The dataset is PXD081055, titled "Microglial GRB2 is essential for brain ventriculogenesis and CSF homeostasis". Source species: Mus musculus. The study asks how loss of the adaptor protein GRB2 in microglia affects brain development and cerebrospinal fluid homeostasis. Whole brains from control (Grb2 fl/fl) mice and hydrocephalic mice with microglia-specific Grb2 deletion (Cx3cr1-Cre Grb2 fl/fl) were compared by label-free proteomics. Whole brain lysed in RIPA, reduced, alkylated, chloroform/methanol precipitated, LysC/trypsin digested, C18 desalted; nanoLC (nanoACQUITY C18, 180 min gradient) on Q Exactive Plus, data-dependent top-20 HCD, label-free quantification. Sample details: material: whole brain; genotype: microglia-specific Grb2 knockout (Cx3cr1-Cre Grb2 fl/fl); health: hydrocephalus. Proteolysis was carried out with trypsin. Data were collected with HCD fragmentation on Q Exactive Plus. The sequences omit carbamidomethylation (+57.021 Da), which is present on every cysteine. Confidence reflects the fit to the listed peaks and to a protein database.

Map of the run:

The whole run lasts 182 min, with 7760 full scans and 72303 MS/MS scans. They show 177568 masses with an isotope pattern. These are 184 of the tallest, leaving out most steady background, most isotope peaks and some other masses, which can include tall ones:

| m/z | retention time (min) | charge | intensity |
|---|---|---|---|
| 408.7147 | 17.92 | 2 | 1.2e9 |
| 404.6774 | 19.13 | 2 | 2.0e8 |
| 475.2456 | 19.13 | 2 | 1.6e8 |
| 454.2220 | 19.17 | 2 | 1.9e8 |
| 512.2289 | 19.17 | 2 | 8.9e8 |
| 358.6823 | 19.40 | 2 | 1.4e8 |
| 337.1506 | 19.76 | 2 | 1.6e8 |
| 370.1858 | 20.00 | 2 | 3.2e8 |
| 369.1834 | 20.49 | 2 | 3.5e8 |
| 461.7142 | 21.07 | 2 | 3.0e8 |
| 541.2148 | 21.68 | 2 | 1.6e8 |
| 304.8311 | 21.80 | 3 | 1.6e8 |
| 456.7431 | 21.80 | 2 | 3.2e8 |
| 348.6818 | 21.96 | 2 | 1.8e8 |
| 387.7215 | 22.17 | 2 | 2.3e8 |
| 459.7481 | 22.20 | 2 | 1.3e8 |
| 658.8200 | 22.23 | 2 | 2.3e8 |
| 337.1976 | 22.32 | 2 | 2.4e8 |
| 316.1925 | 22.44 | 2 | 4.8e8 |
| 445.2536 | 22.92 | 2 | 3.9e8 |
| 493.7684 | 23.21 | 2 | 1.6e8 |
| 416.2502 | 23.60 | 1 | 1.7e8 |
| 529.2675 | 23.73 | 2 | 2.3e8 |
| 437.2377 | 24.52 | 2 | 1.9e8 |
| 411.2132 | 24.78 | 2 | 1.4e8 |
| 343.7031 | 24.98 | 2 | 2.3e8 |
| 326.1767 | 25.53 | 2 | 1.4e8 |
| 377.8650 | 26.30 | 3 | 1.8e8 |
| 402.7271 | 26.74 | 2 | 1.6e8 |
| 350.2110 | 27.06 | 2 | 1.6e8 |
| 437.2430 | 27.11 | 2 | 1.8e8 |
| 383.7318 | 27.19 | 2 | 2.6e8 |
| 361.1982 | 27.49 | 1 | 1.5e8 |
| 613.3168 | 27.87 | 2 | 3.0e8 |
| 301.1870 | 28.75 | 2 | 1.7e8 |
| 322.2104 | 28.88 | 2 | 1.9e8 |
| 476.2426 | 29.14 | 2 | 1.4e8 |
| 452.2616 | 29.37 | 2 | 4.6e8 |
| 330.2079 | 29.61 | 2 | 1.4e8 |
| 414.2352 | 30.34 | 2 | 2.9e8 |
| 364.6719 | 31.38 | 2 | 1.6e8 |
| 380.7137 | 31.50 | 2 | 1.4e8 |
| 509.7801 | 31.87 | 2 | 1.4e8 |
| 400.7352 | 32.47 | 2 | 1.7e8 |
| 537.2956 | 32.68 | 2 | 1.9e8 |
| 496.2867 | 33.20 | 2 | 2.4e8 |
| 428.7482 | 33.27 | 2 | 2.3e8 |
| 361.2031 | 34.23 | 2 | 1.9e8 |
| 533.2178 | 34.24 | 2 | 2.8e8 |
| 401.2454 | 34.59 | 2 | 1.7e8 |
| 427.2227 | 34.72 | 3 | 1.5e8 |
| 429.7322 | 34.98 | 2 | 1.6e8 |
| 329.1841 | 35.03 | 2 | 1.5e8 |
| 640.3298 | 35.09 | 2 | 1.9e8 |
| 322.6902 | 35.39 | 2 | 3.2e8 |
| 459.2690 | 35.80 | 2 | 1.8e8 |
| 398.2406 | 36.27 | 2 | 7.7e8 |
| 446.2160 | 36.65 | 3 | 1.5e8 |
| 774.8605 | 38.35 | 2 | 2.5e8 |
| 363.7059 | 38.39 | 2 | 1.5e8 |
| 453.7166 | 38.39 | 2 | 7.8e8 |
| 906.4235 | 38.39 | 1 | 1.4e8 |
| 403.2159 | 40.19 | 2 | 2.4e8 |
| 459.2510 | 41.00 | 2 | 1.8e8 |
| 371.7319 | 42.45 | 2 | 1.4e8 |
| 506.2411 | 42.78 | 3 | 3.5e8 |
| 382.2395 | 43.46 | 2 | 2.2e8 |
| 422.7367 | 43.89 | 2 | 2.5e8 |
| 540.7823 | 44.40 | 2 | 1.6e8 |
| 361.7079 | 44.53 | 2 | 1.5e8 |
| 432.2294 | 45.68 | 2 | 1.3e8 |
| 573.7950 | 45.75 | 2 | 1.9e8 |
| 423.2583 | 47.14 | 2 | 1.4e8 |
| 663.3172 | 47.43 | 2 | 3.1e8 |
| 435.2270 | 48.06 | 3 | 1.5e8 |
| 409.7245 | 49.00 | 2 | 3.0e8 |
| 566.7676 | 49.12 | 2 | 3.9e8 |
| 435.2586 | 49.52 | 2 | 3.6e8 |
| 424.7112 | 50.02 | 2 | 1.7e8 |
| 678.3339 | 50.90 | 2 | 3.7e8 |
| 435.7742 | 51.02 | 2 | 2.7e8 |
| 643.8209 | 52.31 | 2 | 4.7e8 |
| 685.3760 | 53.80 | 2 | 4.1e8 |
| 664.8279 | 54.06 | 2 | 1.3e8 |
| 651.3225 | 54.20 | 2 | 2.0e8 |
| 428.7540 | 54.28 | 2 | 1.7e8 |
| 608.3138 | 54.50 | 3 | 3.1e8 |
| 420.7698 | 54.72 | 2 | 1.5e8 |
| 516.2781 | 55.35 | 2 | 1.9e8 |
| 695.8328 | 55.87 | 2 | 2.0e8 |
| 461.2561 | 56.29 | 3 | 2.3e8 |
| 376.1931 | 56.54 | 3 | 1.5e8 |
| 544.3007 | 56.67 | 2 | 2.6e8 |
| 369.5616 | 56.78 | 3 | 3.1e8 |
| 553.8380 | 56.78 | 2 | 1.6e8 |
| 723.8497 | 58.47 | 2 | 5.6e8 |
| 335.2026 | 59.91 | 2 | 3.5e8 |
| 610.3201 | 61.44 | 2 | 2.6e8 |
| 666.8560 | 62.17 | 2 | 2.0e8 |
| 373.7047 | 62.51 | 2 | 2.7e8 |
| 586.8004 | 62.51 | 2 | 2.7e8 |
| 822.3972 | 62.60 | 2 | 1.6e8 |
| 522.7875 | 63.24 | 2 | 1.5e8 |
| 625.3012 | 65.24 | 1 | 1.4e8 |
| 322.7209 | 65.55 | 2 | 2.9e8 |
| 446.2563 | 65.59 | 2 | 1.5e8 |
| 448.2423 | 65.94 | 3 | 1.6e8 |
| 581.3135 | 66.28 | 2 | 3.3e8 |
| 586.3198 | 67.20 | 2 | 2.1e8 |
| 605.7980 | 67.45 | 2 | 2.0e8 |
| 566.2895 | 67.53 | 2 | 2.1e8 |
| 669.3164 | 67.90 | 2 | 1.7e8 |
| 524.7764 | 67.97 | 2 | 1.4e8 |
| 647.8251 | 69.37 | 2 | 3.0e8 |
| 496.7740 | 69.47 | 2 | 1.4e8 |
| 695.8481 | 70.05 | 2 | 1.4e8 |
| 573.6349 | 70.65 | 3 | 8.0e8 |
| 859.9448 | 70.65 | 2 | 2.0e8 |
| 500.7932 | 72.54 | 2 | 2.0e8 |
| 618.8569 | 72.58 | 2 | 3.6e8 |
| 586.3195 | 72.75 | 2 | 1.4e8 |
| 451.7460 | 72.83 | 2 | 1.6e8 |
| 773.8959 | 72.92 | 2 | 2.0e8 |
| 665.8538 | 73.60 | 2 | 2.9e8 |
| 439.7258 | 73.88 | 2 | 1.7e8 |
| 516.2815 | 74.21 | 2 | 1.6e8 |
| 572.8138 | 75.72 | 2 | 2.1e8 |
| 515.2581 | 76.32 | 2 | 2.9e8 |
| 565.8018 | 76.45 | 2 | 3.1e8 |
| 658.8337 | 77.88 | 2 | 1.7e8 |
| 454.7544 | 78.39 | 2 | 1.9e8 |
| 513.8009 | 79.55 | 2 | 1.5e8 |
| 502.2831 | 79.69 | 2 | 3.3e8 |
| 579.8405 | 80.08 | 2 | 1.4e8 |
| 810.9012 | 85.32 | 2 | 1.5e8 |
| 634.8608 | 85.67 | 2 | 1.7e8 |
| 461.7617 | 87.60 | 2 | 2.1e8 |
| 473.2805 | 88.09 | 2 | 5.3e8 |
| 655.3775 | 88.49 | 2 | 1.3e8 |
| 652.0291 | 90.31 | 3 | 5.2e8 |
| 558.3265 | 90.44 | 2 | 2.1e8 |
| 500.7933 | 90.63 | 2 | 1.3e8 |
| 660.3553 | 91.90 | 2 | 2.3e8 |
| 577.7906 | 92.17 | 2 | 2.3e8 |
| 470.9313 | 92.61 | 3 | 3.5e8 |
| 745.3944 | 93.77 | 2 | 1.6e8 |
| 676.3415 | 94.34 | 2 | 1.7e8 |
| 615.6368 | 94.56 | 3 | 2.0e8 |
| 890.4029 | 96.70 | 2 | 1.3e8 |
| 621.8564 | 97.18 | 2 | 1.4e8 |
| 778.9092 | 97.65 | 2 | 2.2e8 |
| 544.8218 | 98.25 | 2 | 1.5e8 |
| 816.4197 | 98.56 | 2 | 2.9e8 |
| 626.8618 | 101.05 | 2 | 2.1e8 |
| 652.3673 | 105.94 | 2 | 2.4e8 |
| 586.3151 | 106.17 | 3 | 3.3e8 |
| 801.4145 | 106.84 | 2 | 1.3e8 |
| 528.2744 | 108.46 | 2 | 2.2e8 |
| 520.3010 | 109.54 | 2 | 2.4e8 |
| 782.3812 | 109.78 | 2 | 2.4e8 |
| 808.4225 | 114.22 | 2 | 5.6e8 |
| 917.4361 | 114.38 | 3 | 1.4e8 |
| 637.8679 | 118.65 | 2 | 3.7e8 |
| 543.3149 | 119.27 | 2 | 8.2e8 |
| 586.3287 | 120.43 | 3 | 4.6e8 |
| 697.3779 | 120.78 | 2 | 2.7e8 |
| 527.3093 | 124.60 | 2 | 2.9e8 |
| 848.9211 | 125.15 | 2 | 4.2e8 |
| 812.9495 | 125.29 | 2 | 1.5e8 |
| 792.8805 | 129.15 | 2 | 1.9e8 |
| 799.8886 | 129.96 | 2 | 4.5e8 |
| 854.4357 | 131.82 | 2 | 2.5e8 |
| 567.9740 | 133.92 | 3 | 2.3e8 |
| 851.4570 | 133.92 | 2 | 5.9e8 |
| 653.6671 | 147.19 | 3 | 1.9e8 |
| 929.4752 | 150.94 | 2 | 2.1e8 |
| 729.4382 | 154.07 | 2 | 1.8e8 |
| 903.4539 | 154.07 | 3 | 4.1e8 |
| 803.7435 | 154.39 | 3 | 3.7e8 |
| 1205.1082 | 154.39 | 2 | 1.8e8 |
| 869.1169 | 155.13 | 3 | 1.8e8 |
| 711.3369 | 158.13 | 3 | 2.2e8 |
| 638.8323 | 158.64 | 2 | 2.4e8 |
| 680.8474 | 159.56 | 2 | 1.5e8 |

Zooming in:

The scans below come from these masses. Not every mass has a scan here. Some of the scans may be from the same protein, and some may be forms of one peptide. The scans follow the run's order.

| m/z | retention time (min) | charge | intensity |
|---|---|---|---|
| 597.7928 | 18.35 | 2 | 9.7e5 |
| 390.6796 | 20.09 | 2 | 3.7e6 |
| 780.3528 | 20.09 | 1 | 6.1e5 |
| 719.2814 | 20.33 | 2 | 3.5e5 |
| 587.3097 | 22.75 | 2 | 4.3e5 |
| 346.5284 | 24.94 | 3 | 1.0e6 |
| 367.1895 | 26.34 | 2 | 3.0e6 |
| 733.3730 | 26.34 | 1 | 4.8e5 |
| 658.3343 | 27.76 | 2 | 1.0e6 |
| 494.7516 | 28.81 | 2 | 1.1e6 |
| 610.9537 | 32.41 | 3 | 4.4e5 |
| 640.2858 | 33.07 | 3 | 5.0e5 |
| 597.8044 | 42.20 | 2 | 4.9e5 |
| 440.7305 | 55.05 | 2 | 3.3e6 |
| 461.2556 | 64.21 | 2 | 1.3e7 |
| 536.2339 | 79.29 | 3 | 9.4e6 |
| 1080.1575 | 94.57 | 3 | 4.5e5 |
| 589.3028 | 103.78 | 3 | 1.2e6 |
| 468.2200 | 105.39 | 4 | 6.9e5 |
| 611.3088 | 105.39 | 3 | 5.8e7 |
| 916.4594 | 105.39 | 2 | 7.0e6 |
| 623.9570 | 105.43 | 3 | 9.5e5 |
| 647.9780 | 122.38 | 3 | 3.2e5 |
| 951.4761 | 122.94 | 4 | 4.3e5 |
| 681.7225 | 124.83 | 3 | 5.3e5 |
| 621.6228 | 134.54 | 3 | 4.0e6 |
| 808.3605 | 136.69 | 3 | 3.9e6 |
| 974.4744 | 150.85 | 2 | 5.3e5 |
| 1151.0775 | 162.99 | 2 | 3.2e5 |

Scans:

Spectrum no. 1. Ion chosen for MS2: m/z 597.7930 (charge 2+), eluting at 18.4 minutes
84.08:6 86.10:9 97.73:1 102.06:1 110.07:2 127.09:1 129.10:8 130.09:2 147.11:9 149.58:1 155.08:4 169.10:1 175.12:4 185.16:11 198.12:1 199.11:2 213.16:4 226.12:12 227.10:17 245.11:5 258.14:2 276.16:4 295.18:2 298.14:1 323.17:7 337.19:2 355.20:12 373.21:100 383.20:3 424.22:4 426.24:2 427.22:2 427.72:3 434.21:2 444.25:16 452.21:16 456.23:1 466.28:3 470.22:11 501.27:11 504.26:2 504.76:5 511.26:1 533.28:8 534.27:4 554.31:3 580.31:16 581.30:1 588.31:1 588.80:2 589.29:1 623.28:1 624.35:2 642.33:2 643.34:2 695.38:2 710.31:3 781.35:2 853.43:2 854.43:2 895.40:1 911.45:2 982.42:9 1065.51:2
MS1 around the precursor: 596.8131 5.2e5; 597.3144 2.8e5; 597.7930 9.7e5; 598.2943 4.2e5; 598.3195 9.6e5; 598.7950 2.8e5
Ion assignments: {"175.12": "y1 +R", "466.28": "y4 +PPP", "624.35": "y6 +SA", "695.38": "y7 +A", "588.80": "parent-H2O²⁺", "589.29": "parent-NH3²⁺", "102.06": "immonium E"}
Suggested sequence: QNEQASAPPPR
Estimated confidence: weak, 60%
Protein: 182 kDa tankyrase-1-binding protein (Tnks1bp1, P58871), if the peptide is right

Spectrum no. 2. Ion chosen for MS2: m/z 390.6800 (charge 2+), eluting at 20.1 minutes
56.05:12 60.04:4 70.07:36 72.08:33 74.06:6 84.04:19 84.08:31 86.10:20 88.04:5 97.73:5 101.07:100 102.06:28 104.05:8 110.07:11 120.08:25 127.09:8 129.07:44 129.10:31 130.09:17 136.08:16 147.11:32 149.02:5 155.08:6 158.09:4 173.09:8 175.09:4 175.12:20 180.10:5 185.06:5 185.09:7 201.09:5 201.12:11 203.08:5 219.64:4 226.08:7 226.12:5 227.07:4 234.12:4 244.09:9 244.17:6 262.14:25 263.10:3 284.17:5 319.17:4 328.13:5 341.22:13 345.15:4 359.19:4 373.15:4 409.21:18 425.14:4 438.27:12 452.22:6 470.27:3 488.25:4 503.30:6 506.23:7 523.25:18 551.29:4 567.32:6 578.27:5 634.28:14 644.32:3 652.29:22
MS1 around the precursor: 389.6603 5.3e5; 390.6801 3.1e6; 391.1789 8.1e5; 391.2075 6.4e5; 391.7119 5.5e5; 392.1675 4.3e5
Ion assignments: {"147.11": "y1 +K", "262.14": "y2 +D", "409.21": "y3 +F", "523.25": "y4 +N", "652.29": "y5 +E", "129.07": "b2 +GA", "129.10": "y1-H2O", "130.09": "y1-NH3", "506.23": "y4-NH3", "634.28": "y5-H2O", "101.07": "a2", "84.04": "immonium E-H2O", "84.08": "immonium K-NH3", "88.04": "immonium D", "102.06": "immonium E", "120.08": "immonium F"}
Suggested sequence: GAENFDK
Estimated confidence: very strong, 99%
Protein: Protein kinase C alpha type (Prkca, P20444)

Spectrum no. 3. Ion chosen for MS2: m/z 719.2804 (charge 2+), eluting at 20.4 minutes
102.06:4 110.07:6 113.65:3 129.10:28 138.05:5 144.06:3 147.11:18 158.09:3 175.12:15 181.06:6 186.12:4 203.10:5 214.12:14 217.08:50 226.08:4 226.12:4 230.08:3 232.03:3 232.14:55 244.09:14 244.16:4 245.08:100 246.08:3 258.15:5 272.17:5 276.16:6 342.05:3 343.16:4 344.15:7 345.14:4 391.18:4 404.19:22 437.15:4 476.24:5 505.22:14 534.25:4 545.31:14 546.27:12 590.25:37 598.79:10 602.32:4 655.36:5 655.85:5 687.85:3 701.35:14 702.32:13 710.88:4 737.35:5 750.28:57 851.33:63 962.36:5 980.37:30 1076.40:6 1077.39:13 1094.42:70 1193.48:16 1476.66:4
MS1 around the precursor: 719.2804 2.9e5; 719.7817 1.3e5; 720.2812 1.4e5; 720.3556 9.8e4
Ion assignments: {"175.12": "y1 +R", "232.14": "y2 +G", "404.19": "y4 +GD", "590.25": "y6 +GE", "750.28": "y7 +C", "851.33": "y8 +T", "980.37": "y9 +E", "1094.42": "y10 +N", "1193.48": "y11 +V", "245.08": "b2 +DE", "344.15": "b3 +V", "158.09": "y1-NH3", "962.36": "y9-H2O", "1076.40": "y10-H2O", "1077.39": "y10-NH3", "217.08": "a2", "186.12": "int(VN-CO)", "214.12": "int(VN)", "226.08": "int(NE-H2O)", "230.08": "int(GDG)", "244.09": "int(NE)", "343.16": "int(EVN)", "345.14": "int(NET)", "102.06": "immonium E"}
Suggested sequence: DEVNETCGEGDGR
Estimated confidence: very strong, 99%
Protein: Arf-GAP with GTPase, ANK repeat and PH domain-containing protein 1 (Agap1, Q8BXK8)

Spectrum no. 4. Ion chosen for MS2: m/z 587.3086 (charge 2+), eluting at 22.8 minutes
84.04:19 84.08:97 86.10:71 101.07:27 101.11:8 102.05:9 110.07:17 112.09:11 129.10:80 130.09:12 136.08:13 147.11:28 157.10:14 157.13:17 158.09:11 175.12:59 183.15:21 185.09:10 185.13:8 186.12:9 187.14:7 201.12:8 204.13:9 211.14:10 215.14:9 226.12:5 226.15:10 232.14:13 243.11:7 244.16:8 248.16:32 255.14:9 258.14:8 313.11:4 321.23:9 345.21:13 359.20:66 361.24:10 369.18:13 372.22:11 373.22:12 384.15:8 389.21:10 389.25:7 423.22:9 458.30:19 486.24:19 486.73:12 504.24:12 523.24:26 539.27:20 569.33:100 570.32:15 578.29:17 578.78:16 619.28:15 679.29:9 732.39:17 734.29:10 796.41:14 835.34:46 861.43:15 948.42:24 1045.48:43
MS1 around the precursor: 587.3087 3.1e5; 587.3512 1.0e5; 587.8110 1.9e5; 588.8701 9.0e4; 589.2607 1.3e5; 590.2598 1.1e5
Ion assignments: {"147.11": "y1 +K", "204.13": "y2 +G", "389.25": "y4 +GK", "732.39": "y7 +LDD", "861.43": "y8 +E", "185.13": "b2 +LA", "129.10": "y1-H2O", "130.09": "y1-NH3", "186.12": "y2-H2O", "372.22": "y4-NH3", "486.24": "y9-H2O²⁺", "486.73": "y9-NH3²⁺", "157.13": "a2", "84.04": "immonium E-H2O", "84.08": "immonium K-NH3", "86.10": "immonium L/I", "101.07": "immonium Q", "101.11": "immonium K", "102.05": "immonium E"}
Suggested sequence: LAQELDDGKGK
Estimated confidence: very strong, 99%
Protein: Phosphoacetylglucosamine mutase (Pgm3, Q9CYR6)
Another precursor seems to contribute: KPITDDDVDR/2 at m/z 587.29, with y1 175.12, b2 226.15, y3 389.21, y4 504.24, y6 734.29, y7 835.34, y8 948.42, y9 1045.48

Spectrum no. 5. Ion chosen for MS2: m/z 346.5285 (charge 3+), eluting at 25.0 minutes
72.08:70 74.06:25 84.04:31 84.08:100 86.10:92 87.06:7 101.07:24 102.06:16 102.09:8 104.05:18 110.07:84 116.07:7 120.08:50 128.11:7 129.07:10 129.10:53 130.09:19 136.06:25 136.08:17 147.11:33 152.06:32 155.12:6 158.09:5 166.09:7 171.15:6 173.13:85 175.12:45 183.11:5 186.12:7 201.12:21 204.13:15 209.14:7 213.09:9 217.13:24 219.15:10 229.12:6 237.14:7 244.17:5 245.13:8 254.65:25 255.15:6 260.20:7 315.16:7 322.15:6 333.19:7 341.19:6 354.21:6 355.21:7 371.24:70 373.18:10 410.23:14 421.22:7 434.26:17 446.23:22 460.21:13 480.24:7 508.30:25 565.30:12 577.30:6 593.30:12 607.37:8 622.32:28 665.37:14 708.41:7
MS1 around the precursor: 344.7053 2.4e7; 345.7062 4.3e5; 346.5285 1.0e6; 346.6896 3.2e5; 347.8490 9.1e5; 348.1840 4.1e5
Ion assignments: {"175.12": "y1 +R", "371.24": "y3 +PV", "186.12": "y3²⁺", "508.30": "y4 +H", "254.65": "y4²⁺", "607.37": "y5 +V", "708.41": "y6 +T", "201.12": "b2 +TV", "158.09": "y1-NH3", "354.21": "y3-NH3", "410.23": "y7-H2O²⁺", "183.11": "b2-H2O", "74.06": "a1", "173.13": "a2", "72.08": "immonium V", "84.04": "immonium E-H2O", "102.06": "immonium E", "110.07": "immonium H"}
Suggested sequence: TVETVHPVR
Estimated confidence: very strong, 99%
Protein: HECT domain E3 ubiquitin protein ligase 4 (Hectd4, E9Q2E4)

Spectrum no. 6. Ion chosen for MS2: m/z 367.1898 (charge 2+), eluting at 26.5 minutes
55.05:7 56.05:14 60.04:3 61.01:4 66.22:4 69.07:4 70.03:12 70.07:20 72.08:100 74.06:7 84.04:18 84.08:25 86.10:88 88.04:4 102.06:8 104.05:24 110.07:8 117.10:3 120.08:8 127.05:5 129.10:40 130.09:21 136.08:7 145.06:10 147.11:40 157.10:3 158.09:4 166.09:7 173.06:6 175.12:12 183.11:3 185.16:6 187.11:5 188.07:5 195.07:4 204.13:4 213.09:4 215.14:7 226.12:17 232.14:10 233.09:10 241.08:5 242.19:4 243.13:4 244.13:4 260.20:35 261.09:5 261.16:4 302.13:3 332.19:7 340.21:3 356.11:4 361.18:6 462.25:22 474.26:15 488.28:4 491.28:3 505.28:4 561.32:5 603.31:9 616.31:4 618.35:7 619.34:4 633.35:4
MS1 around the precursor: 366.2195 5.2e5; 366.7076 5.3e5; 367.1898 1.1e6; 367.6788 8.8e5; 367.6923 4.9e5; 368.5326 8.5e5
Ion assignments: {"147.11": "y1 +K", "302.13": "b3 +(ac)-ATS", "129.10": "y1-H2O", "130.09": "y1-NH3", "603.31": "y6-NH3", "187.11": "a2", "226.12": "int(SGV-H2O)", "244.13": "int(SGV)", "60.04": "immonium S", "72.08": "immonium V", "74.06": "immonium T", "84.04": "immonium E-H2O", "84.08": "immonium K-NH3", "102.06": "immonium E"}
Suggested sequence: (ac)-ATSGVEK
Estimated confidence: strong, 85%
Protein: Kelch-like protein 7 (Klhl7, Q8BUL5)

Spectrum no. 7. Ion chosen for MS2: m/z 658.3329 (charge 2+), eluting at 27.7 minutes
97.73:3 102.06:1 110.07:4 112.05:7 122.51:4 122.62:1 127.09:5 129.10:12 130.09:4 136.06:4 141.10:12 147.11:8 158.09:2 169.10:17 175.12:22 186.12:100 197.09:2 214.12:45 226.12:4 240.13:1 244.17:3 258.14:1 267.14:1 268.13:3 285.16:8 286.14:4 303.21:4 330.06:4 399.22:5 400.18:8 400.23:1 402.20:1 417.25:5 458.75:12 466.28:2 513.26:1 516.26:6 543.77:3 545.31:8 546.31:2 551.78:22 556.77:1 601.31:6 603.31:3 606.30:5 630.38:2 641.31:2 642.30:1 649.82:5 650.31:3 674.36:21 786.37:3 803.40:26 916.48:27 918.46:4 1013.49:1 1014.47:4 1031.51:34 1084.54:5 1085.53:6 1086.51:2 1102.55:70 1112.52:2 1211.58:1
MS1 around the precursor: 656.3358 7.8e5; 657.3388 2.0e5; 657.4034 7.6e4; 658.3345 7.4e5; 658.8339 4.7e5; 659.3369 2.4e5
Ion assignments: {"175.12": "y1 +R", "303.21": "y2 +K", "417.25": "y3 +N", "545.31": "y4 +Q", "674.36": "y5 +E", "803.40": "y6 +E", "402.20": "y6²⁺", "916.48": "y7 +L", "458.75": "y7²⁺", "1031.51": "y8 +D", "516.26": "y8²⁺", "1102.55": "y9 +A", "551.78": "y9²⁺", "601.31": "y10²⁺ +V", "214.12": "b2 +NV", "285.16": "b3 +A", "400.18": "b4 +D", "158.09": "y1-NH3", "400.23": "y3-NH3", "786.37": "y6-NH3", "1014.47": "y8-NH3", "1084.54": "y9-H2O", "1085.53": "y9-NH3", "197.09": "b2-NH3", "267.14": "b3-H2O", "268.13": "b3-NH3", "186.12": "a2", "649.82": "parent-NH3²⁺", "286.14": "int(VAD)", "102.06": "immonium E"}
Suggested sequence: NVADLEEQNKR
Estimated confidence: very strong, 99%
Protein: Microtubule cross-linking factor 3 (Mtcl3, Q6NZL0)

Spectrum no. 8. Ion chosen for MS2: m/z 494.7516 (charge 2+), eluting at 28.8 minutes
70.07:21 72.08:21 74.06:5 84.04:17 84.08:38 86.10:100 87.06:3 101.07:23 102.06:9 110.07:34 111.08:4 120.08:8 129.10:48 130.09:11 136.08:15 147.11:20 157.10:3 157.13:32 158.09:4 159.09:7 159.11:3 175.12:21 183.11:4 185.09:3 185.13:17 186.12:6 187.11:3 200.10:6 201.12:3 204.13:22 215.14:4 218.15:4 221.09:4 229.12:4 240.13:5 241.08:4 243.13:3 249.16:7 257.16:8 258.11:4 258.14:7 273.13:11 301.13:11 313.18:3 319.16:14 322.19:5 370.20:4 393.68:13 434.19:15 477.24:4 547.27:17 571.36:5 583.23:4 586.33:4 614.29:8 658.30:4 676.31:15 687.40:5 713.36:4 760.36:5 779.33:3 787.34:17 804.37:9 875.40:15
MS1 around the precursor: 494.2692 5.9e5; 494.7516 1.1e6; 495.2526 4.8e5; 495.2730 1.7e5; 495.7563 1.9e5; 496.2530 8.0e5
Against scan 4, the neutral mass is about 185.11 Da lighter. The peaks in common include that scan's b2, y1 and y2. Moved by the same mass: that scan's y7 to 547.27 (y5 here), y8 to 676.31 (y6 here).
Ion assignments: {"147.11": "y1 +K", "204.13": "y2 +G", "319.16": "y3 +D", "434.19": "y4 +D", "547.27": "y5 +L", "676.31": "y6 +E", "804.37": "y7 +Q", "875.40": "y8 +A", "185.13": "b2 +LA", "313.18": "b3 +Q", "129.10": "y1-H2O", "130.09": "y1-NH3", "186.12": "y2-H2O", "187.11": "y2-NH3", "658.30": "y6-H2O", "787.34": "y7-NH3", "393.68": "y7-H2O²⁺", "157.13": "a2", "200.10": "int(AQ)", "201.12": "int(LD-CO)", "215.14": "int(EL-CO)", "229.12": "int(LD)", "243.13": "int(EL)", "258.11": "int(QE)", "84.04": "immonium E-H2O", "84.08": "immonium K-NH3", "86.10": "immonium L/I", "101.07": "immonium Q", "102.06": "immonium E"}
Suggested sequence: LAQELDDGK
Estimated confidence: very strong, 99%
Protein: Phosphoacetylglucosamine mutase (Pgm3, Q9CYR6)

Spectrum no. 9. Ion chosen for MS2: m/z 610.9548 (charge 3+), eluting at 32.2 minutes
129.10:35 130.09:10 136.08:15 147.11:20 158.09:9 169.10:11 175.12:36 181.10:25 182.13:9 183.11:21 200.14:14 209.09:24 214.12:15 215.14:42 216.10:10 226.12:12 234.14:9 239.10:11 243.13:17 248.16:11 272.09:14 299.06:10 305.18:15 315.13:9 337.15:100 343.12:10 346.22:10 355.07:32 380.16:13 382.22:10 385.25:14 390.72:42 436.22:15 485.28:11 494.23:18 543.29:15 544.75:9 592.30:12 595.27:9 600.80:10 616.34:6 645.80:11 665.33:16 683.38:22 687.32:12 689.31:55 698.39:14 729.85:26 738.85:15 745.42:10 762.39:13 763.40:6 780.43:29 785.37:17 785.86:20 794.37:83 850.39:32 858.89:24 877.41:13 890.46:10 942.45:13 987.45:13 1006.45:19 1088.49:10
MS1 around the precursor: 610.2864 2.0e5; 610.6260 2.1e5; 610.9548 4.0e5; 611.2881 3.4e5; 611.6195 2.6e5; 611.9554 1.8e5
Ion assignments: {"147.11": "y1 +K", "248.16": "y2 +T", "305.18": "y3 +G", "436.22": "y4 +M", "850.39": "y7 +YNH", "987.45": "y8 +H", "494.23": "y8²⁺", "1088.49": "y9 +T", "544.75": "y9²⁺", "595.27": "y10²⁺ +T", "645.80": "y11²⁺ +T", "689.31": "y12²⁺ +S", "738.85": "y13²⁺ +V", "129.10": "y1-H2O", "130.09": "y1-NH3", "729.85": "y13-H2O²⁺", "794.37": "y14-NH3²⁺", "209.09": "b2-H2O", "337.15": "b3-H2O", "226.12": "int(PQ)", "136.08": "immonium Y"}
Suggested sequence: EPQVSTTTHYNHMGTK
Estimated confidence: very strong, 99%
Protein: Receptor-type tyrosine-protein phosphatase zeta (Ptprz1, B9EKR1)

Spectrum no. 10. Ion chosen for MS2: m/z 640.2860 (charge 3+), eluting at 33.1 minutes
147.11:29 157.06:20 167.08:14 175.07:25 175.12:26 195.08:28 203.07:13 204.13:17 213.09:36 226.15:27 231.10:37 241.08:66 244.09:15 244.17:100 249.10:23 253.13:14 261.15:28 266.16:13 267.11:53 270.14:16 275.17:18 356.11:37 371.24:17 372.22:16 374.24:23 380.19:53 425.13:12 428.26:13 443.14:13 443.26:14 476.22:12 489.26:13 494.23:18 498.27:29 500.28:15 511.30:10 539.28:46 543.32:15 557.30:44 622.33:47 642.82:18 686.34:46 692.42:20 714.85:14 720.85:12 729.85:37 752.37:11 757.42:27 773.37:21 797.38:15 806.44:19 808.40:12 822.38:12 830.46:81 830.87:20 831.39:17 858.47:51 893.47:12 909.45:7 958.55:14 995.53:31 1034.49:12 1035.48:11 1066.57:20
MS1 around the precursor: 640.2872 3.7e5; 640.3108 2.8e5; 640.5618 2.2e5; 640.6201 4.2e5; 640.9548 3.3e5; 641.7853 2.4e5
Ion assignments: {"147.11": "y1 +K", "244.17": "y2 +P", "372.22": "y4 +GA", "500.28": "y5 +Q", "757.42": "y8 +ASV", "858.47": "y9 +T", "995.53": "y10 +H", "498.27": "y10²⁺", "1066.57": "y11 +A", "642.82": "y13²⁺ +SM", "686.34": "y14²⁺ +S", "729.85": "y15²⁺ +S", "773.37": "y16²⁺ +S", "830.87": "y17²⁺ +D", "226.15": "y2-H2O", "489.26": "y10-H2O²⁺", "720.85": "y15-H2O²⁺", "241.08": "b2-H2O", "356.11": "b3-H2O", "443.14": "b4-H2O", "231.10": "a2", "157.06": "int(SS-H2O)", "175.07": "int(SS)", "203.07": "int(DS)"}
Suggested sequence: EEDSSSSMAHTASVQGAPK
Estimated confidence: very strong, 99%
Protein: WASH complex subunit 1 (Washc1, Q8VDD8)

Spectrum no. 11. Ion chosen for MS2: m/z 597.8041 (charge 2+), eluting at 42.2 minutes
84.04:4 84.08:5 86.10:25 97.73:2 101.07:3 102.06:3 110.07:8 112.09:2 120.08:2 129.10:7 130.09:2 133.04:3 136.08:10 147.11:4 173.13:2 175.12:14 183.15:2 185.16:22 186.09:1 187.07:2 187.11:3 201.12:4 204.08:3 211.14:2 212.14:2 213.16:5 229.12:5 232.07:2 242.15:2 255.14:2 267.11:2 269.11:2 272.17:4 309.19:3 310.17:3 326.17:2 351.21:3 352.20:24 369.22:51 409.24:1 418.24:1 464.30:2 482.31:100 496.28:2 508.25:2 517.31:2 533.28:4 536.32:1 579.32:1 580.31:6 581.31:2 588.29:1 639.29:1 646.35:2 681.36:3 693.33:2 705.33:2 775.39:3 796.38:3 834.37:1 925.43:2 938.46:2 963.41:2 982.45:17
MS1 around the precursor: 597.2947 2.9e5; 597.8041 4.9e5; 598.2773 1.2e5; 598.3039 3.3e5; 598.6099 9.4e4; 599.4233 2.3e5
Ion assignments: {"147.11": "y1 +K", "310.17": "y2 +Y", "409.24": "y3 +V", "496.28": "y4 +S", "681.36": "y6 +GQ", "796.38": "y7 +D", "925.43": "y8 +E", "982.45": "y9 +G", "213.16": "b2 +VI", "129.10": "y1-H2O", "130.09": "y1-NH3", "185.16": "a2", "84.04": "immonium E-H2O", "84.08": "immonium K-NH3", "86.10": "immonium L/I", "101.07": "immonium Q", "102.06": "immonium E", "136.08": "immonium Y"}
Suggested sequence: VIGEDGQSVYK
Estimated confidence: very strong, 99%
Protein: Serine/threonine-protein kinase TBK1 (Tbk1, Q9WUN2)

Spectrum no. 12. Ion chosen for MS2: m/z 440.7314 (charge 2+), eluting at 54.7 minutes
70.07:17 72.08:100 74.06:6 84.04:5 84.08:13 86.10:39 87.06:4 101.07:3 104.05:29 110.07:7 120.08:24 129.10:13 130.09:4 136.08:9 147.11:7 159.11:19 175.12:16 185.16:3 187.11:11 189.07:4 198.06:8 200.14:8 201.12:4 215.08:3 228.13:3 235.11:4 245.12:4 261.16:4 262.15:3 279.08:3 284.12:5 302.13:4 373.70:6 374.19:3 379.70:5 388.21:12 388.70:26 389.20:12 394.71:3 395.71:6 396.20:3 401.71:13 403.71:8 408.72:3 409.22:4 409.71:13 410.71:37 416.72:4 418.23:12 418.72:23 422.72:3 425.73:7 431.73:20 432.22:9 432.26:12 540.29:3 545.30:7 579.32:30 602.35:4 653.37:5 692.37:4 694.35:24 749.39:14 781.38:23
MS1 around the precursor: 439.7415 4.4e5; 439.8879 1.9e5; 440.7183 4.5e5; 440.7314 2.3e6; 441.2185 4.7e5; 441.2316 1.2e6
Ion assignments: {"175.12": "y1 +R", "262.15": "y2 +S", "432.26": "y4 +GL", "579.32": "y5 +F", "694.35": "y6 +D", "781.38": "y7 +S", "187.11": "b2 +VS", "302.13": "b3 +D", "245.12": "y2-NH3", "284.12": "b3-H2O", "159.11": "a2", "431.73": "parent-H2O²⁺", "432.22": "parent-NH3²⁺", "201.12": "int(LS)", "72.08": "immonium V", "86.10": "immonium L/I", "120.08": "immonium F"}
Suggested sequence: VSDFGLSR
Estimated confidence: very strong, 99%
Protein: Ephrin type-B receptor 2 (Ephb2, P54763) (or a close relative)

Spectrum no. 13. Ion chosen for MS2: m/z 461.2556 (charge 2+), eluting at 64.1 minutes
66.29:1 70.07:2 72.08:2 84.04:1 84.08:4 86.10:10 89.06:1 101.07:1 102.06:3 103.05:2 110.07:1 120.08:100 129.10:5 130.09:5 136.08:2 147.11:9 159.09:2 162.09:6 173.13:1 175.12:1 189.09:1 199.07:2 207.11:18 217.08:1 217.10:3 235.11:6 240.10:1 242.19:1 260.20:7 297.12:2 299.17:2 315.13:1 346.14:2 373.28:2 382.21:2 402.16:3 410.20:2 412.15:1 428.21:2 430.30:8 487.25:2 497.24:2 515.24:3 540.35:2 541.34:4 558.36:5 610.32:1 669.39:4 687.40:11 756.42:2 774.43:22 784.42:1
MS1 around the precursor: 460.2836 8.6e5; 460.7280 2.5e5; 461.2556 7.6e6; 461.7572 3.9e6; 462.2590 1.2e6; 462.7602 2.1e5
Ion assignments: {"147.11": "y1 +K", "260.20": "y2 +L", "373.28": "y3 +L", "430.30": "y4 +G", "558.36": "y5 +Q", "687.40": "y6 +E", "774.43": "y7 +S", "235.11": "b2 +FS", "129.10": "y1-H2O", "130.09": "y1-NH3", "242.19": "y2-H2O", "541.34": "y5-NH3", "669.39": "y6-H2O", "756.42": "y7-H2O", "217.10": "b2-H2O", "346.14": "b3-H2O", "207.11": "a2", "297.12": "int(EQG-H2O)", "299.17": "int(QGL)", "315.13": "int(EQG)", "402.16": "int(SEQG)", "428.21": "int(EQGL)", "84.04": "immonium E-H2O", "84.08": "immonium K-NH3", "86.10": "immonium L/I", "101.07": "immonium Q", "102.06": "immonium E", "120.08": "immonium F"}
Suggested sequence: FSEQGLLK
Estimated confidence: very strong, 99%
Protein: Receptor-type tyrosine-protein phosphatase zeta (Ptprz1, B9EKR1)

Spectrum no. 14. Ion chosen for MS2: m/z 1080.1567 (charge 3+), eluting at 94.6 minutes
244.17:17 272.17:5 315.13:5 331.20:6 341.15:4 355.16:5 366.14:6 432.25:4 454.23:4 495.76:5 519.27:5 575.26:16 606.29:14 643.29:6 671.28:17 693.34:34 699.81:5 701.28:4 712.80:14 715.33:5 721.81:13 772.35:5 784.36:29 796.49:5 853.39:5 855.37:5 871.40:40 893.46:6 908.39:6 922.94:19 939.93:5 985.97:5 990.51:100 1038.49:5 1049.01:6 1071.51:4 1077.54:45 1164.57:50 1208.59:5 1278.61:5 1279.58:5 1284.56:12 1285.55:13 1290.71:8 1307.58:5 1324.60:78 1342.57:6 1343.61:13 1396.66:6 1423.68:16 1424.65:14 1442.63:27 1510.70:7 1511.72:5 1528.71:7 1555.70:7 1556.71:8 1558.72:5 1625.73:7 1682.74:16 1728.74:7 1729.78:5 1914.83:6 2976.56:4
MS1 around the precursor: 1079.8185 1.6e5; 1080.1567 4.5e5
Ion assignments: {"244.17": "y2 +PK", "331.20": "y3 +S", "432.25": "y4 +T", "519.27": "y5 +S", "693.34": "y7 +SS", "893.46": "y9 +SI", "990.51": "y10 +P", "495.76": "y10²⁺", "1077.54": "y11 +S", "1164.57": "y12 +S", "1324.60": "y13 +C", "1423.68": "y14 +V", "1510.70": "y15 +S", "1625.73": "y16 +D", "1682.74": "y17 +G", "671.28": "b6", "784.36": "b7 +I", "871.40": "b8 +S", "1284.56": "b12", "1442.63": "b14 +TG", "721.81": "b14²⁺", "1555.70": "b15 +L", "1307.58": "y13-NH3", "1343.61": "y27-H2O²⁺", "853.39": "b8-H2O", "712.80": "b14-H2O²⁺", "855.37": "b17-H2O²⁺", "643.29": "a6", "1285.55": "b12+i"}
Suggested sequence: DMSSLHISPNSDTGLGDSVCSSPSISSSTSPK selected as M+1
Estimated confidence: very strong, 99%
Protein: a variant or close relative of Arf-GAP with GTPase, ANK repeat and PH domain-containing protein 1 (Agap1, Q8BXK8)

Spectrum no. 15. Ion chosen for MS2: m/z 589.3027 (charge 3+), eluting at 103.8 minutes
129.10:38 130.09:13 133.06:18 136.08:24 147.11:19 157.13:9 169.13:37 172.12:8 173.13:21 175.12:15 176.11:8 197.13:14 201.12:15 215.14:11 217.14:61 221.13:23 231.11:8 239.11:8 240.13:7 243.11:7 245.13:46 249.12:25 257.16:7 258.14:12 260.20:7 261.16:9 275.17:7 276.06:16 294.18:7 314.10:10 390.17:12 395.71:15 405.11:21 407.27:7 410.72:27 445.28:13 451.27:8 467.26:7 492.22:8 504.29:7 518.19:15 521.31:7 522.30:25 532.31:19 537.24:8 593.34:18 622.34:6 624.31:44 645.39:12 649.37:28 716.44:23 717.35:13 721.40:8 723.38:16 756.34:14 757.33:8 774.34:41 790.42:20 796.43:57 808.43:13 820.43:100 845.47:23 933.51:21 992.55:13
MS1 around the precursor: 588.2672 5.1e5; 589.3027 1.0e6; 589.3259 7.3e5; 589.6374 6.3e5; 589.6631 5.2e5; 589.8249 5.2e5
Ion assignments: {"147.11": "y1 +K", "260.20": "y2 +I", "407.27": "y3 +F", "521.31": "y4 +N", "261.16": "y4²⁺", "649.37": "y6 +GA", "796.43": "y7 +F", "992.55": "y9 +PV", "276.06": "b2 +DC", "405.11": "b3 +E", "518.19": "b4 +I", "774.34": "b6 +KQ", "129.10": "y1-H2O", "130.09": "y1-NH3", "756.34": "b6-H2O", "243.11": "int(GAN)", "390.17": "int(FGAN)"}
Suggested sequence: DCEIKQPVFGANFIK
Estimated confidence: very strong, 99%
Protein: WW domain-binding protein 2 (Wbp2, P97765)

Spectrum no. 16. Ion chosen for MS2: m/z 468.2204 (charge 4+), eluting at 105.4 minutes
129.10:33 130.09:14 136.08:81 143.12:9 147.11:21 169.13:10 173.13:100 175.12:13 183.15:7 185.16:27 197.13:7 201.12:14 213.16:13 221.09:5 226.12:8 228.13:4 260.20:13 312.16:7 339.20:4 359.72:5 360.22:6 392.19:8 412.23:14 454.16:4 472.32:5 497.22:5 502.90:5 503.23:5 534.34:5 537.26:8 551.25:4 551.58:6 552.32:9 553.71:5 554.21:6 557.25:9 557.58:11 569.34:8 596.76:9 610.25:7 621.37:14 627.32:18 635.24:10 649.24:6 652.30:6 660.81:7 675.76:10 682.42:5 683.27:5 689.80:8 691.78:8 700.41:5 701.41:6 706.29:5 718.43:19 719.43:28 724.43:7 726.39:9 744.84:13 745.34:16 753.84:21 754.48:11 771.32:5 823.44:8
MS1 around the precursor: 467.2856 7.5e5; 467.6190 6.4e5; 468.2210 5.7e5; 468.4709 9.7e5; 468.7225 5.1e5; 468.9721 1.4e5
Ion assignments: {"147.11": "y1 +K", "260.20": "y2 +L", "596.76": "y9²⁺", "660.81": "y10²⁺ +K", "753.84": "y12²⁺ +GE", "502.90": "y12³⁺", "557.25": "y13³⁺ +Y", "201.12": "b2 +SI", "675.76": "b11²⁺", "129.10": "y1-H2O", "130.09": "y1-NH3", "392.19": "y6-H2O²⁺", "652.30": "y10-NH3²⁺", "744.84": "y12-H2O²⁺", "745.34": "y12-NH3²⁺", "173.13": "a2", "221.09": "int(YG)", "136.08": "immonium Y", "503.23": "y12³⁺+i", "557.58": "y13³⁺+i"}
Suggested sequence: SIYGEKFEDENFILK and a calcium ion in place of two protons (+37.947 Da), position not fixed by the fragments
Estimated confidence: strong, 90%
Protein: Peptidyl-prolyl cis-trans isomerase A (Ppia, P17742)

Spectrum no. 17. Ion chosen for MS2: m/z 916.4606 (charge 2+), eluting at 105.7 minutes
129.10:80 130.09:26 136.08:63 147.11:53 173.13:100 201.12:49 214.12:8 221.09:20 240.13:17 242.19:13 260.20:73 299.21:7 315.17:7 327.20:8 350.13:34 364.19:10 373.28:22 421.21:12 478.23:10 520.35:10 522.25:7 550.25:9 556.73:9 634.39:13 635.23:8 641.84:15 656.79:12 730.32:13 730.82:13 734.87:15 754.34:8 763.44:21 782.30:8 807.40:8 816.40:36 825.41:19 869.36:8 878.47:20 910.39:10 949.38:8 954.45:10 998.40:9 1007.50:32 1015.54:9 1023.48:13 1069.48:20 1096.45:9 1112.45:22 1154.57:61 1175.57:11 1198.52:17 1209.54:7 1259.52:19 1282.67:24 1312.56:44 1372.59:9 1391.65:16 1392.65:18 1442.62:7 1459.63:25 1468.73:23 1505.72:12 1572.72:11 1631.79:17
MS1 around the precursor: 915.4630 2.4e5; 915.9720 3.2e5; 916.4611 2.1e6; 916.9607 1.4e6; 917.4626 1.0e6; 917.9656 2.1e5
Against scan 16, the neutral mass is about 37.95 Da lighter. The peaks in common include scan 16's b2, y1 and y2. Shifted by that mass, divided by the ion's charge: that scan's b11²⁺ to 656.79, y10²⁺ to 641.84, y12²⁺ to 734.87.
Ion assignments: {"147.11": "y1 +K", "260.20": "y2 +L", "373.28": "y3 +I", "520.35": "y4 +F", "634.39": "y5 +N", "763.44": "y6 +E", "1007.50": "y8 +ED", "1154.57": "y9 +F", "1282.67": "y10 +K", "641.84": "y10²⁺", "1468.73": "y12 +GE", "734.87": "y12²⁺", "1631.79": "y13 +Y", "816.40": "y13²⁺", "201.12": "b2 +SI", "364.19": "b3 +Y", "421.21": "b4 +G", "550.25": "b5 +E", "825.41": "b7 +KF", "954.45": "b8 +E", "1069.48": "b9 +D", "1198.52": "b10 +E", "1312.56": "b11 +N", "656.79": "b11²⁺", "1459.63": "b12 +F", "730.32": "b12²⁺", "1572.72": "b13 +I", "129.10": "y1-H2O", "130.09": "y1-NH3", "242.19": "y2-H2O", "807.40": "b7-H2O", "1442.62": "b12-NH3", "173.13": "a2", "522.25": "a5", "221.09": "int(YG)", "315.17": "int(GEK)", "350.13": "int(YGE)", "136.08": "immonium Y", "730.82": "b12²⁺+i"}
Suggested sequence: SIYGEKFEDENFILK
Estimated confidence: very strong, 99%
Protein: Peptidyl-prolyl cis-trans isomerase A (Ppia, P17742)

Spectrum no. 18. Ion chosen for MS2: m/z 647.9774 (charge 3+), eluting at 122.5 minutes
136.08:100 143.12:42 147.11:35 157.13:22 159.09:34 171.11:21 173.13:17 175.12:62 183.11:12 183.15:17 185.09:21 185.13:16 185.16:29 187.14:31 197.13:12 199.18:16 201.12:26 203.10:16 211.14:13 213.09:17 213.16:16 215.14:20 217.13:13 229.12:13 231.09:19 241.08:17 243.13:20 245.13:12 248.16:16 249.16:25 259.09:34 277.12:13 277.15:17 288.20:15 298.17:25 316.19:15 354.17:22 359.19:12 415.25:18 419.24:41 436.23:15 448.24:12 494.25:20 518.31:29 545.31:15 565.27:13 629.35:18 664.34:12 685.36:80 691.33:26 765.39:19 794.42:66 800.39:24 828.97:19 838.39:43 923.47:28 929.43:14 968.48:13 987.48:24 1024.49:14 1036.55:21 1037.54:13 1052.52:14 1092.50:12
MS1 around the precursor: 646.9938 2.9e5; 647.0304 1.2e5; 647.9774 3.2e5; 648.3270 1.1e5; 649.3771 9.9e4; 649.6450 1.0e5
Ion assignments: {"175.12": "y1 +R", "685.36": "y6", "800.39": "y7 +D", "929.43": "y8 +E", "1092.50": "y9 +Y", "277.15": "b2 +IY", "249.16": "a2", "136.08": "immonium Y"}
Suggested sequence: IYIDPFTYEDPNEAVR
Estimated confidence: strong, 90%
Protein: Ephrin type-B receptor 2 (Ephb2, P54763) (or a close relative)

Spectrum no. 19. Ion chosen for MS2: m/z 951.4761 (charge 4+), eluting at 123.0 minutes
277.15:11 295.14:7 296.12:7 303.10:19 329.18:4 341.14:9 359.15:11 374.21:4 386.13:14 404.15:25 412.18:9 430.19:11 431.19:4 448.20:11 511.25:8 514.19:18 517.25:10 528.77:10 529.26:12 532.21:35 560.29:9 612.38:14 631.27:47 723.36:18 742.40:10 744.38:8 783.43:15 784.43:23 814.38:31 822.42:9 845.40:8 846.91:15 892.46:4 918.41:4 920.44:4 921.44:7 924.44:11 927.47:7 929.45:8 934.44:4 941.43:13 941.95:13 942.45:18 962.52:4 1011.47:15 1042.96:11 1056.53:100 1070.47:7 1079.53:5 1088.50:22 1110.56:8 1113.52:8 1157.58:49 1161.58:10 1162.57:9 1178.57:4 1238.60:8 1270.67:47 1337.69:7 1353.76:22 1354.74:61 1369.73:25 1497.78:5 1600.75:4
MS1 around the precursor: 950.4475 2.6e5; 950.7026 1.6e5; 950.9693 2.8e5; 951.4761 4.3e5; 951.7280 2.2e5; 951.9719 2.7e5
Ion assignments: no ion series assigned
Suggested sequence: no confident match

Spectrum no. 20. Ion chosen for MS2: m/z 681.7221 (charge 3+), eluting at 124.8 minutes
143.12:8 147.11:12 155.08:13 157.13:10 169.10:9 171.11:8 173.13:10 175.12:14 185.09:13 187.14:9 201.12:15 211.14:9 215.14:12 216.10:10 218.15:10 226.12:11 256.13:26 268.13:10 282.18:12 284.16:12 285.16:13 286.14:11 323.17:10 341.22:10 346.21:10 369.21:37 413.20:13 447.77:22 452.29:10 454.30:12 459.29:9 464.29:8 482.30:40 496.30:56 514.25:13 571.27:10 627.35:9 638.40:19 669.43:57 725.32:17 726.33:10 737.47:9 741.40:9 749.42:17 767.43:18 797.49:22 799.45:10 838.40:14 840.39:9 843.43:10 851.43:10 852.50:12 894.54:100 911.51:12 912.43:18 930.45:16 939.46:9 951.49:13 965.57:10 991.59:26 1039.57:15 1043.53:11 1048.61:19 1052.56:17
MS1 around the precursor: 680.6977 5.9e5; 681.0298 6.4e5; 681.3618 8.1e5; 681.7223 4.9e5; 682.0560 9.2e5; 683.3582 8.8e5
Ion assignments: {"147.11": "y1 +K", "218.15": "y2 +A", "346.21": "y3 +Q", "459.29": "y4 +L", "669.43": "y6 +PL", "797.49": "y8 +GA", "894.54": "y9 +P", "447.77": "y9²⁺", "991.59": "y10 +P", "496.30": "y10²⁺", "1048.61": "y11 +G", "185.09": "b2 +SP", "256.13": "b3 +A", "369.21": "b4 +L", "482.30": "b5 +L", "767.43": "b8 +PST", "1052.56": "b11 +VEG", "201.12": "y2-NH3", "464.29": "b5-H2O", "749.42": "b8-H2O", "341.22": "a4", "454.30": "a5", "155.08": "int(GP)", "169.10": "int(PA)", "211.14": "int(LP)", "226.12": "int(PGA)", "268.13": "int(PST-H2O)", "282.18": "int(PAL)", "286.14": "int(PST)", "323.17": "int(PPGA)", "452.29": "int(PLLQ)", "514.25": "int(PSTVE)", "571.27": "int(PSTVEG)"}
Suggested sequence: SPALLPSTVEGPPGAPLLQAK
Estimated confidence: very strong, 99%
Protein: 182 kDa tankyrase-1-binding protein (Tnks1bp1, P58871)

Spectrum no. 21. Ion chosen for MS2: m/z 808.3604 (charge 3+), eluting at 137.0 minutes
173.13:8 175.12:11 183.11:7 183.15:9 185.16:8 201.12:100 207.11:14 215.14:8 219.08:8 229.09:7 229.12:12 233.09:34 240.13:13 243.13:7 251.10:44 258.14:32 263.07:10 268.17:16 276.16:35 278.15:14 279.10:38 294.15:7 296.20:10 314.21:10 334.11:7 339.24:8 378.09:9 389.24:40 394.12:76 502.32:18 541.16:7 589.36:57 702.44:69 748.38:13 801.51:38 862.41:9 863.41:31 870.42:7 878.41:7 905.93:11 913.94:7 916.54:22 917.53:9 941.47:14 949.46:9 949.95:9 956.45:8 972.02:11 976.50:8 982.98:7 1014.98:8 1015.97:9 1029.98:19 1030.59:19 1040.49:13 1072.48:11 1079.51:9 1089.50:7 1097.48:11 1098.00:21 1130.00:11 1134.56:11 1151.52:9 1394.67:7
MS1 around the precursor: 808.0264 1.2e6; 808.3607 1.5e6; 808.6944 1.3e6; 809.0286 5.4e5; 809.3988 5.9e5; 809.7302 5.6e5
Ion assignments: no ion series assigned
Suggested sequence: no confident match

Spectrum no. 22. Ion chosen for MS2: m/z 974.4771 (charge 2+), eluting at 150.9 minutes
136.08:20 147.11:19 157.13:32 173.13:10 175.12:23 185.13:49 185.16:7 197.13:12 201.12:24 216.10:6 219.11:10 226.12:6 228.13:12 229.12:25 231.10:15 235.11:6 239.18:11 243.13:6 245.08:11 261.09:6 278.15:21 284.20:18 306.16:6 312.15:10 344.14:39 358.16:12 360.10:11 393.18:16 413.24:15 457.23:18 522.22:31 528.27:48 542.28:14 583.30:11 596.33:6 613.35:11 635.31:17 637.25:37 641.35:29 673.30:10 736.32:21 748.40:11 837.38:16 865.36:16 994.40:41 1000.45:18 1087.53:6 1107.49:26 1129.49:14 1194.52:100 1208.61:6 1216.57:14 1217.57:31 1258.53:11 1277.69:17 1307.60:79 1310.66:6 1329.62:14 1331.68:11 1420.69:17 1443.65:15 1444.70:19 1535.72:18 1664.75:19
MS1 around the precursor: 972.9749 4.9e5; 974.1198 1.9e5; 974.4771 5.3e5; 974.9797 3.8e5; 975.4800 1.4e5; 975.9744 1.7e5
Ion assignments: {"147.11": "y1 +K", "278.15": "y2 +M", "393.18": "y3 +D", "522.22": "y4 +E", "637.25": "y5 +D", "736.32": "y6 +V", "865.36": "y7 +E", "994.40": "y8 +E", "1107.49": "y9 +L", "1194.52": "y10 +S", "1307.60": "y11 +I", "1420.69": "y12 +I", "1535.72": "y13 +D", "1664.75": "y14 +E", "185.13": "b2 +AL", "284.20": "b3 +V", "413.24": "b4 +E", "528.27": "b5 +D", "641.35": "b6 +I", "157.13": "a2", "613.35": "a6", "173.13": "int(IS-CO)", "201.12": "int(IS)", "229.12": "int(VE)", "243.13": "int(LE)", "245.08": "int(ED)", "344.14": "int(VED)", "358.16": "int(EDI)", "360.10": "int(DED)", "457.23": "int(LVED)"}
Suggested sequence: ALVEDIISLEEVDEDMK
Estimated confidence: very strong, 99%
Protein: Ribosome-recycling factor, mitochondrial (Mrrf, Q9D6S7)

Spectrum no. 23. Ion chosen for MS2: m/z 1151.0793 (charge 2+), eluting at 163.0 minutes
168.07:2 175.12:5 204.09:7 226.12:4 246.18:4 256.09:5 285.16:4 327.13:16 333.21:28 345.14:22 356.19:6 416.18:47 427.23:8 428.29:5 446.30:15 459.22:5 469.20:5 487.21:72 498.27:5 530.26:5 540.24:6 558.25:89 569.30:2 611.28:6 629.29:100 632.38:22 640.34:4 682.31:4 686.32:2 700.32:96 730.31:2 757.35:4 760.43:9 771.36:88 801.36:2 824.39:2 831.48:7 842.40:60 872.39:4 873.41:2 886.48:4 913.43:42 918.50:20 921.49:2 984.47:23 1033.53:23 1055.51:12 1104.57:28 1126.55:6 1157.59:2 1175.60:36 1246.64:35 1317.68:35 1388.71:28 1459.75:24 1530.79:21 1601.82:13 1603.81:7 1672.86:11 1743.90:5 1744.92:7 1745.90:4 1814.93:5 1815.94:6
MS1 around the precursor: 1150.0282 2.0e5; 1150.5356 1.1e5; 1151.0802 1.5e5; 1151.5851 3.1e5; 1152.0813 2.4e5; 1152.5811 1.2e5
Ion assignments: {"246.18": "y2 +VK", "333.21": "y3 +S", "446.30": "y4 +L", "632.38": "y5 +W", "760.43": "y6 +Q", "831.48": "y7 +A", "918.50": "y8 +S", "1033.53": "y9 +D", "1104.57": "y10 +A", "1175.60": "y11 +A", "1246.64": "y12 +A", "1317.68": "y13 +A", "1388.71": "y14 +A", "1459.75": "y15 +A", "1530.79": "y16 +A", "1601.82": "y17 +A", "1672.86": "y18 +A", "1743.90": "y19 +A", "1814.93": "y20 +A", "345.14": "b4", "416.18": "b5 +A", "487.21": "b6 +A", "558.25": "b7 +A", "629.29": "b8 +A", "700.32": "b9 +A", "771.36": "b10 +A", "842.40": "b11 +A", "913.43": "b12 +A", "984.47": "b13 +A", "1055.51": "b14 +A", "1126.55": "b15 +A", "428.29": "y4-H2O", "1157.59": "y11-H2O", "256.09": "b3-H2O", "327.13": "b4-H2O", "469.20": "b6-H2O", "540.24": "b7-H2O", "611.28": "b8-H2O", "682.31": "b9-H2O", "824.39": "b11-H2O", "459.22": "a6", "530.26": "a7", "285.16": "int(AAAA)", "1744.92": "y19+i", "1815.94": "y20+i"}
Suggested sequence: (ac)-GSSAAAAAAAAAAAAAADSAQWLSVK
Estimated confidence: very strong, 99%
Protein: HECT domain E3 ubiquitin protein ligase 4 (Hectd4, E9Q2E4)

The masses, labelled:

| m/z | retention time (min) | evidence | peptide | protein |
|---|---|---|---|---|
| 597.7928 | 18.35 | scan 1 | QNEQASAPPPR (uncertain) | Tnks1bp1, if the peptide is right |
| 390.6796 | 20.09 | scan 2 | GAENFDK | Prkca |
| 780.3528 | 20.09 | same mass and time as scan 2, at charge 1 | GAENFDK | Prkca |
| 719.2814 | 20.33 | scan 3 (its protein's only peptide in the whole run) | DEVNETCGEGDGR | Agap1 (rests on one peptide) |
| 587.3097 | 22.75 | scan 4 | LAQELDDGKGK | Pgm3 |
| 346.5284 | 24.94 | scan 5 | TVETVHPVR | Hectd4 |
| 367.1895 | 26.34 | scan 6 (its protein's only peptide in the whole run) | (ac)-ATSGVEK | Klhl7 (rests on one peptide) |
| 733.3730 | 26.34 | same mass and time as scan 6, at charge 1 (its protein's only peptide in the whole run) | (ac)-ATSGVEK | Klhl7 (rests on one peptide) |
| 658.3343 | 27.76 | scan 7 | NVADLEEQNKR | Mtcl3 |
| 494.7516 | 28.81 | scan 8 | LAQELDDGK | Pgm3 |
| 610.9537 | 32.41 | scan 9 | EPQVSTTTHYNHMGTK | Ptprz1 |
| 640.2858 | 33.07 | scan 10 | EEDSSSSMAHTASVQGAPK | Washc1 |
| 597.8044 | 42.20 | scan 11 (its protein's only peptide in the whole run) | VIGEDGQSVYK | Tbk1 (rests on one peptide) |
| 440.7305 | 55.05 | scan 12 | VSDFGLSR | Ephb2 (or a close relative) |
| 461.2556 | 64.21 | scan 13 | FSEQGLLK | Ptprz1 |
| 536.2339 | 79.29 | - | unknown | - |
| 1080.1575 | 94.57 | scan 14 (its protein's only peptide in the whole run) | DMSSLHISPNSDTGLGDSVCSSPSISSSTSPK selected as M+1 | a variant or close relative of Agap1 (rests on one peptide) |
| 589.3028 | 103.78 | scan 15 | DCEIKQPVFGANFIK | Wbp2 |
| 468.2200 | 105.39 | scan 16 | SIYGEKFEDENFILK with a calcium ion in place of two protons (+37.947 Da) (unlocalised) | Ppia |
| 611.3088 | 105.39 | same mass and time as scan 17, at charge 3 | SIYGEKFEDENFILK | Ppia |
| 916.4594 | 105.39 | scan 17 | SIYGEKFEDENFILK | Ppia |
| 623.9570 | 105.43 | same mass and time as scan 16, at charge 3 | SIYGEKFEDENFILK with a calcium ion in place of two protons (+37.947 Da) (unlocalised) | Ppia |
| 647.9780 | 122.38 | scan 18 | IYIDPFTYEDPNEAVR | Ephb2 (or a close relative) |
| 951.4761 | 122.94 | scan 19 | unknown | - |
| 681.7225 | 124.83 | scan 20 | SPALLPSTVEGPPGAPLLQAK | Tnks1bp1 |
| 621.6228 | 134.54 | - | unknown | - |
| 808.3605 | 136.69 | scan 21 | unknown | - |
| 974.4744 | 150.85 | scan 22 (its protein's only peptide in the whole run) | ALVEDIISLEEVDEDMK | Mrrf (rests on one peptide) |
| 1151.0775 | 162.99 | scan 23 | (ac)-GSSAAAAAAAAAAAAAADSAQWLSVK | Hectd4 |

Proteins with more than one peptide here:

- Scans 3 and 14: 2 peptides of Arf-GAP with GTPase, ANK repeat and PH domain-containing protein 1 (Agap1, Q8BXK8) or of its close relatives.
- Scans 4 and 8: 2 peptides of Phosphoacetylglucosamine mutase (Pgm3, Q9CYR6). These scans cover residues 390-400 of its 542 residues.
- Scans 5 and 23: 2 peptides of HECT domain E3 ubiquitin protein ligase 4 (Hectd4, E9Q2E4). These scans cover residues 2-27 and 1069-1077 of its 4418 residues.
- Scans 9 and 13: 2 peptides of Receptor-type tyrosine-protein phosphatase zeta (Ptprz1, B9EKR1). These scans cover residues 458-473 and 1276-1283 of its 2312 residues.
- Scans 12 and 18: 2 peptides of Ephrin type-B receptor 2 (Ephb2, P54763). These scans cover residues 595-610 and 762-769 of its 986 residues. Each could also come from a close relative.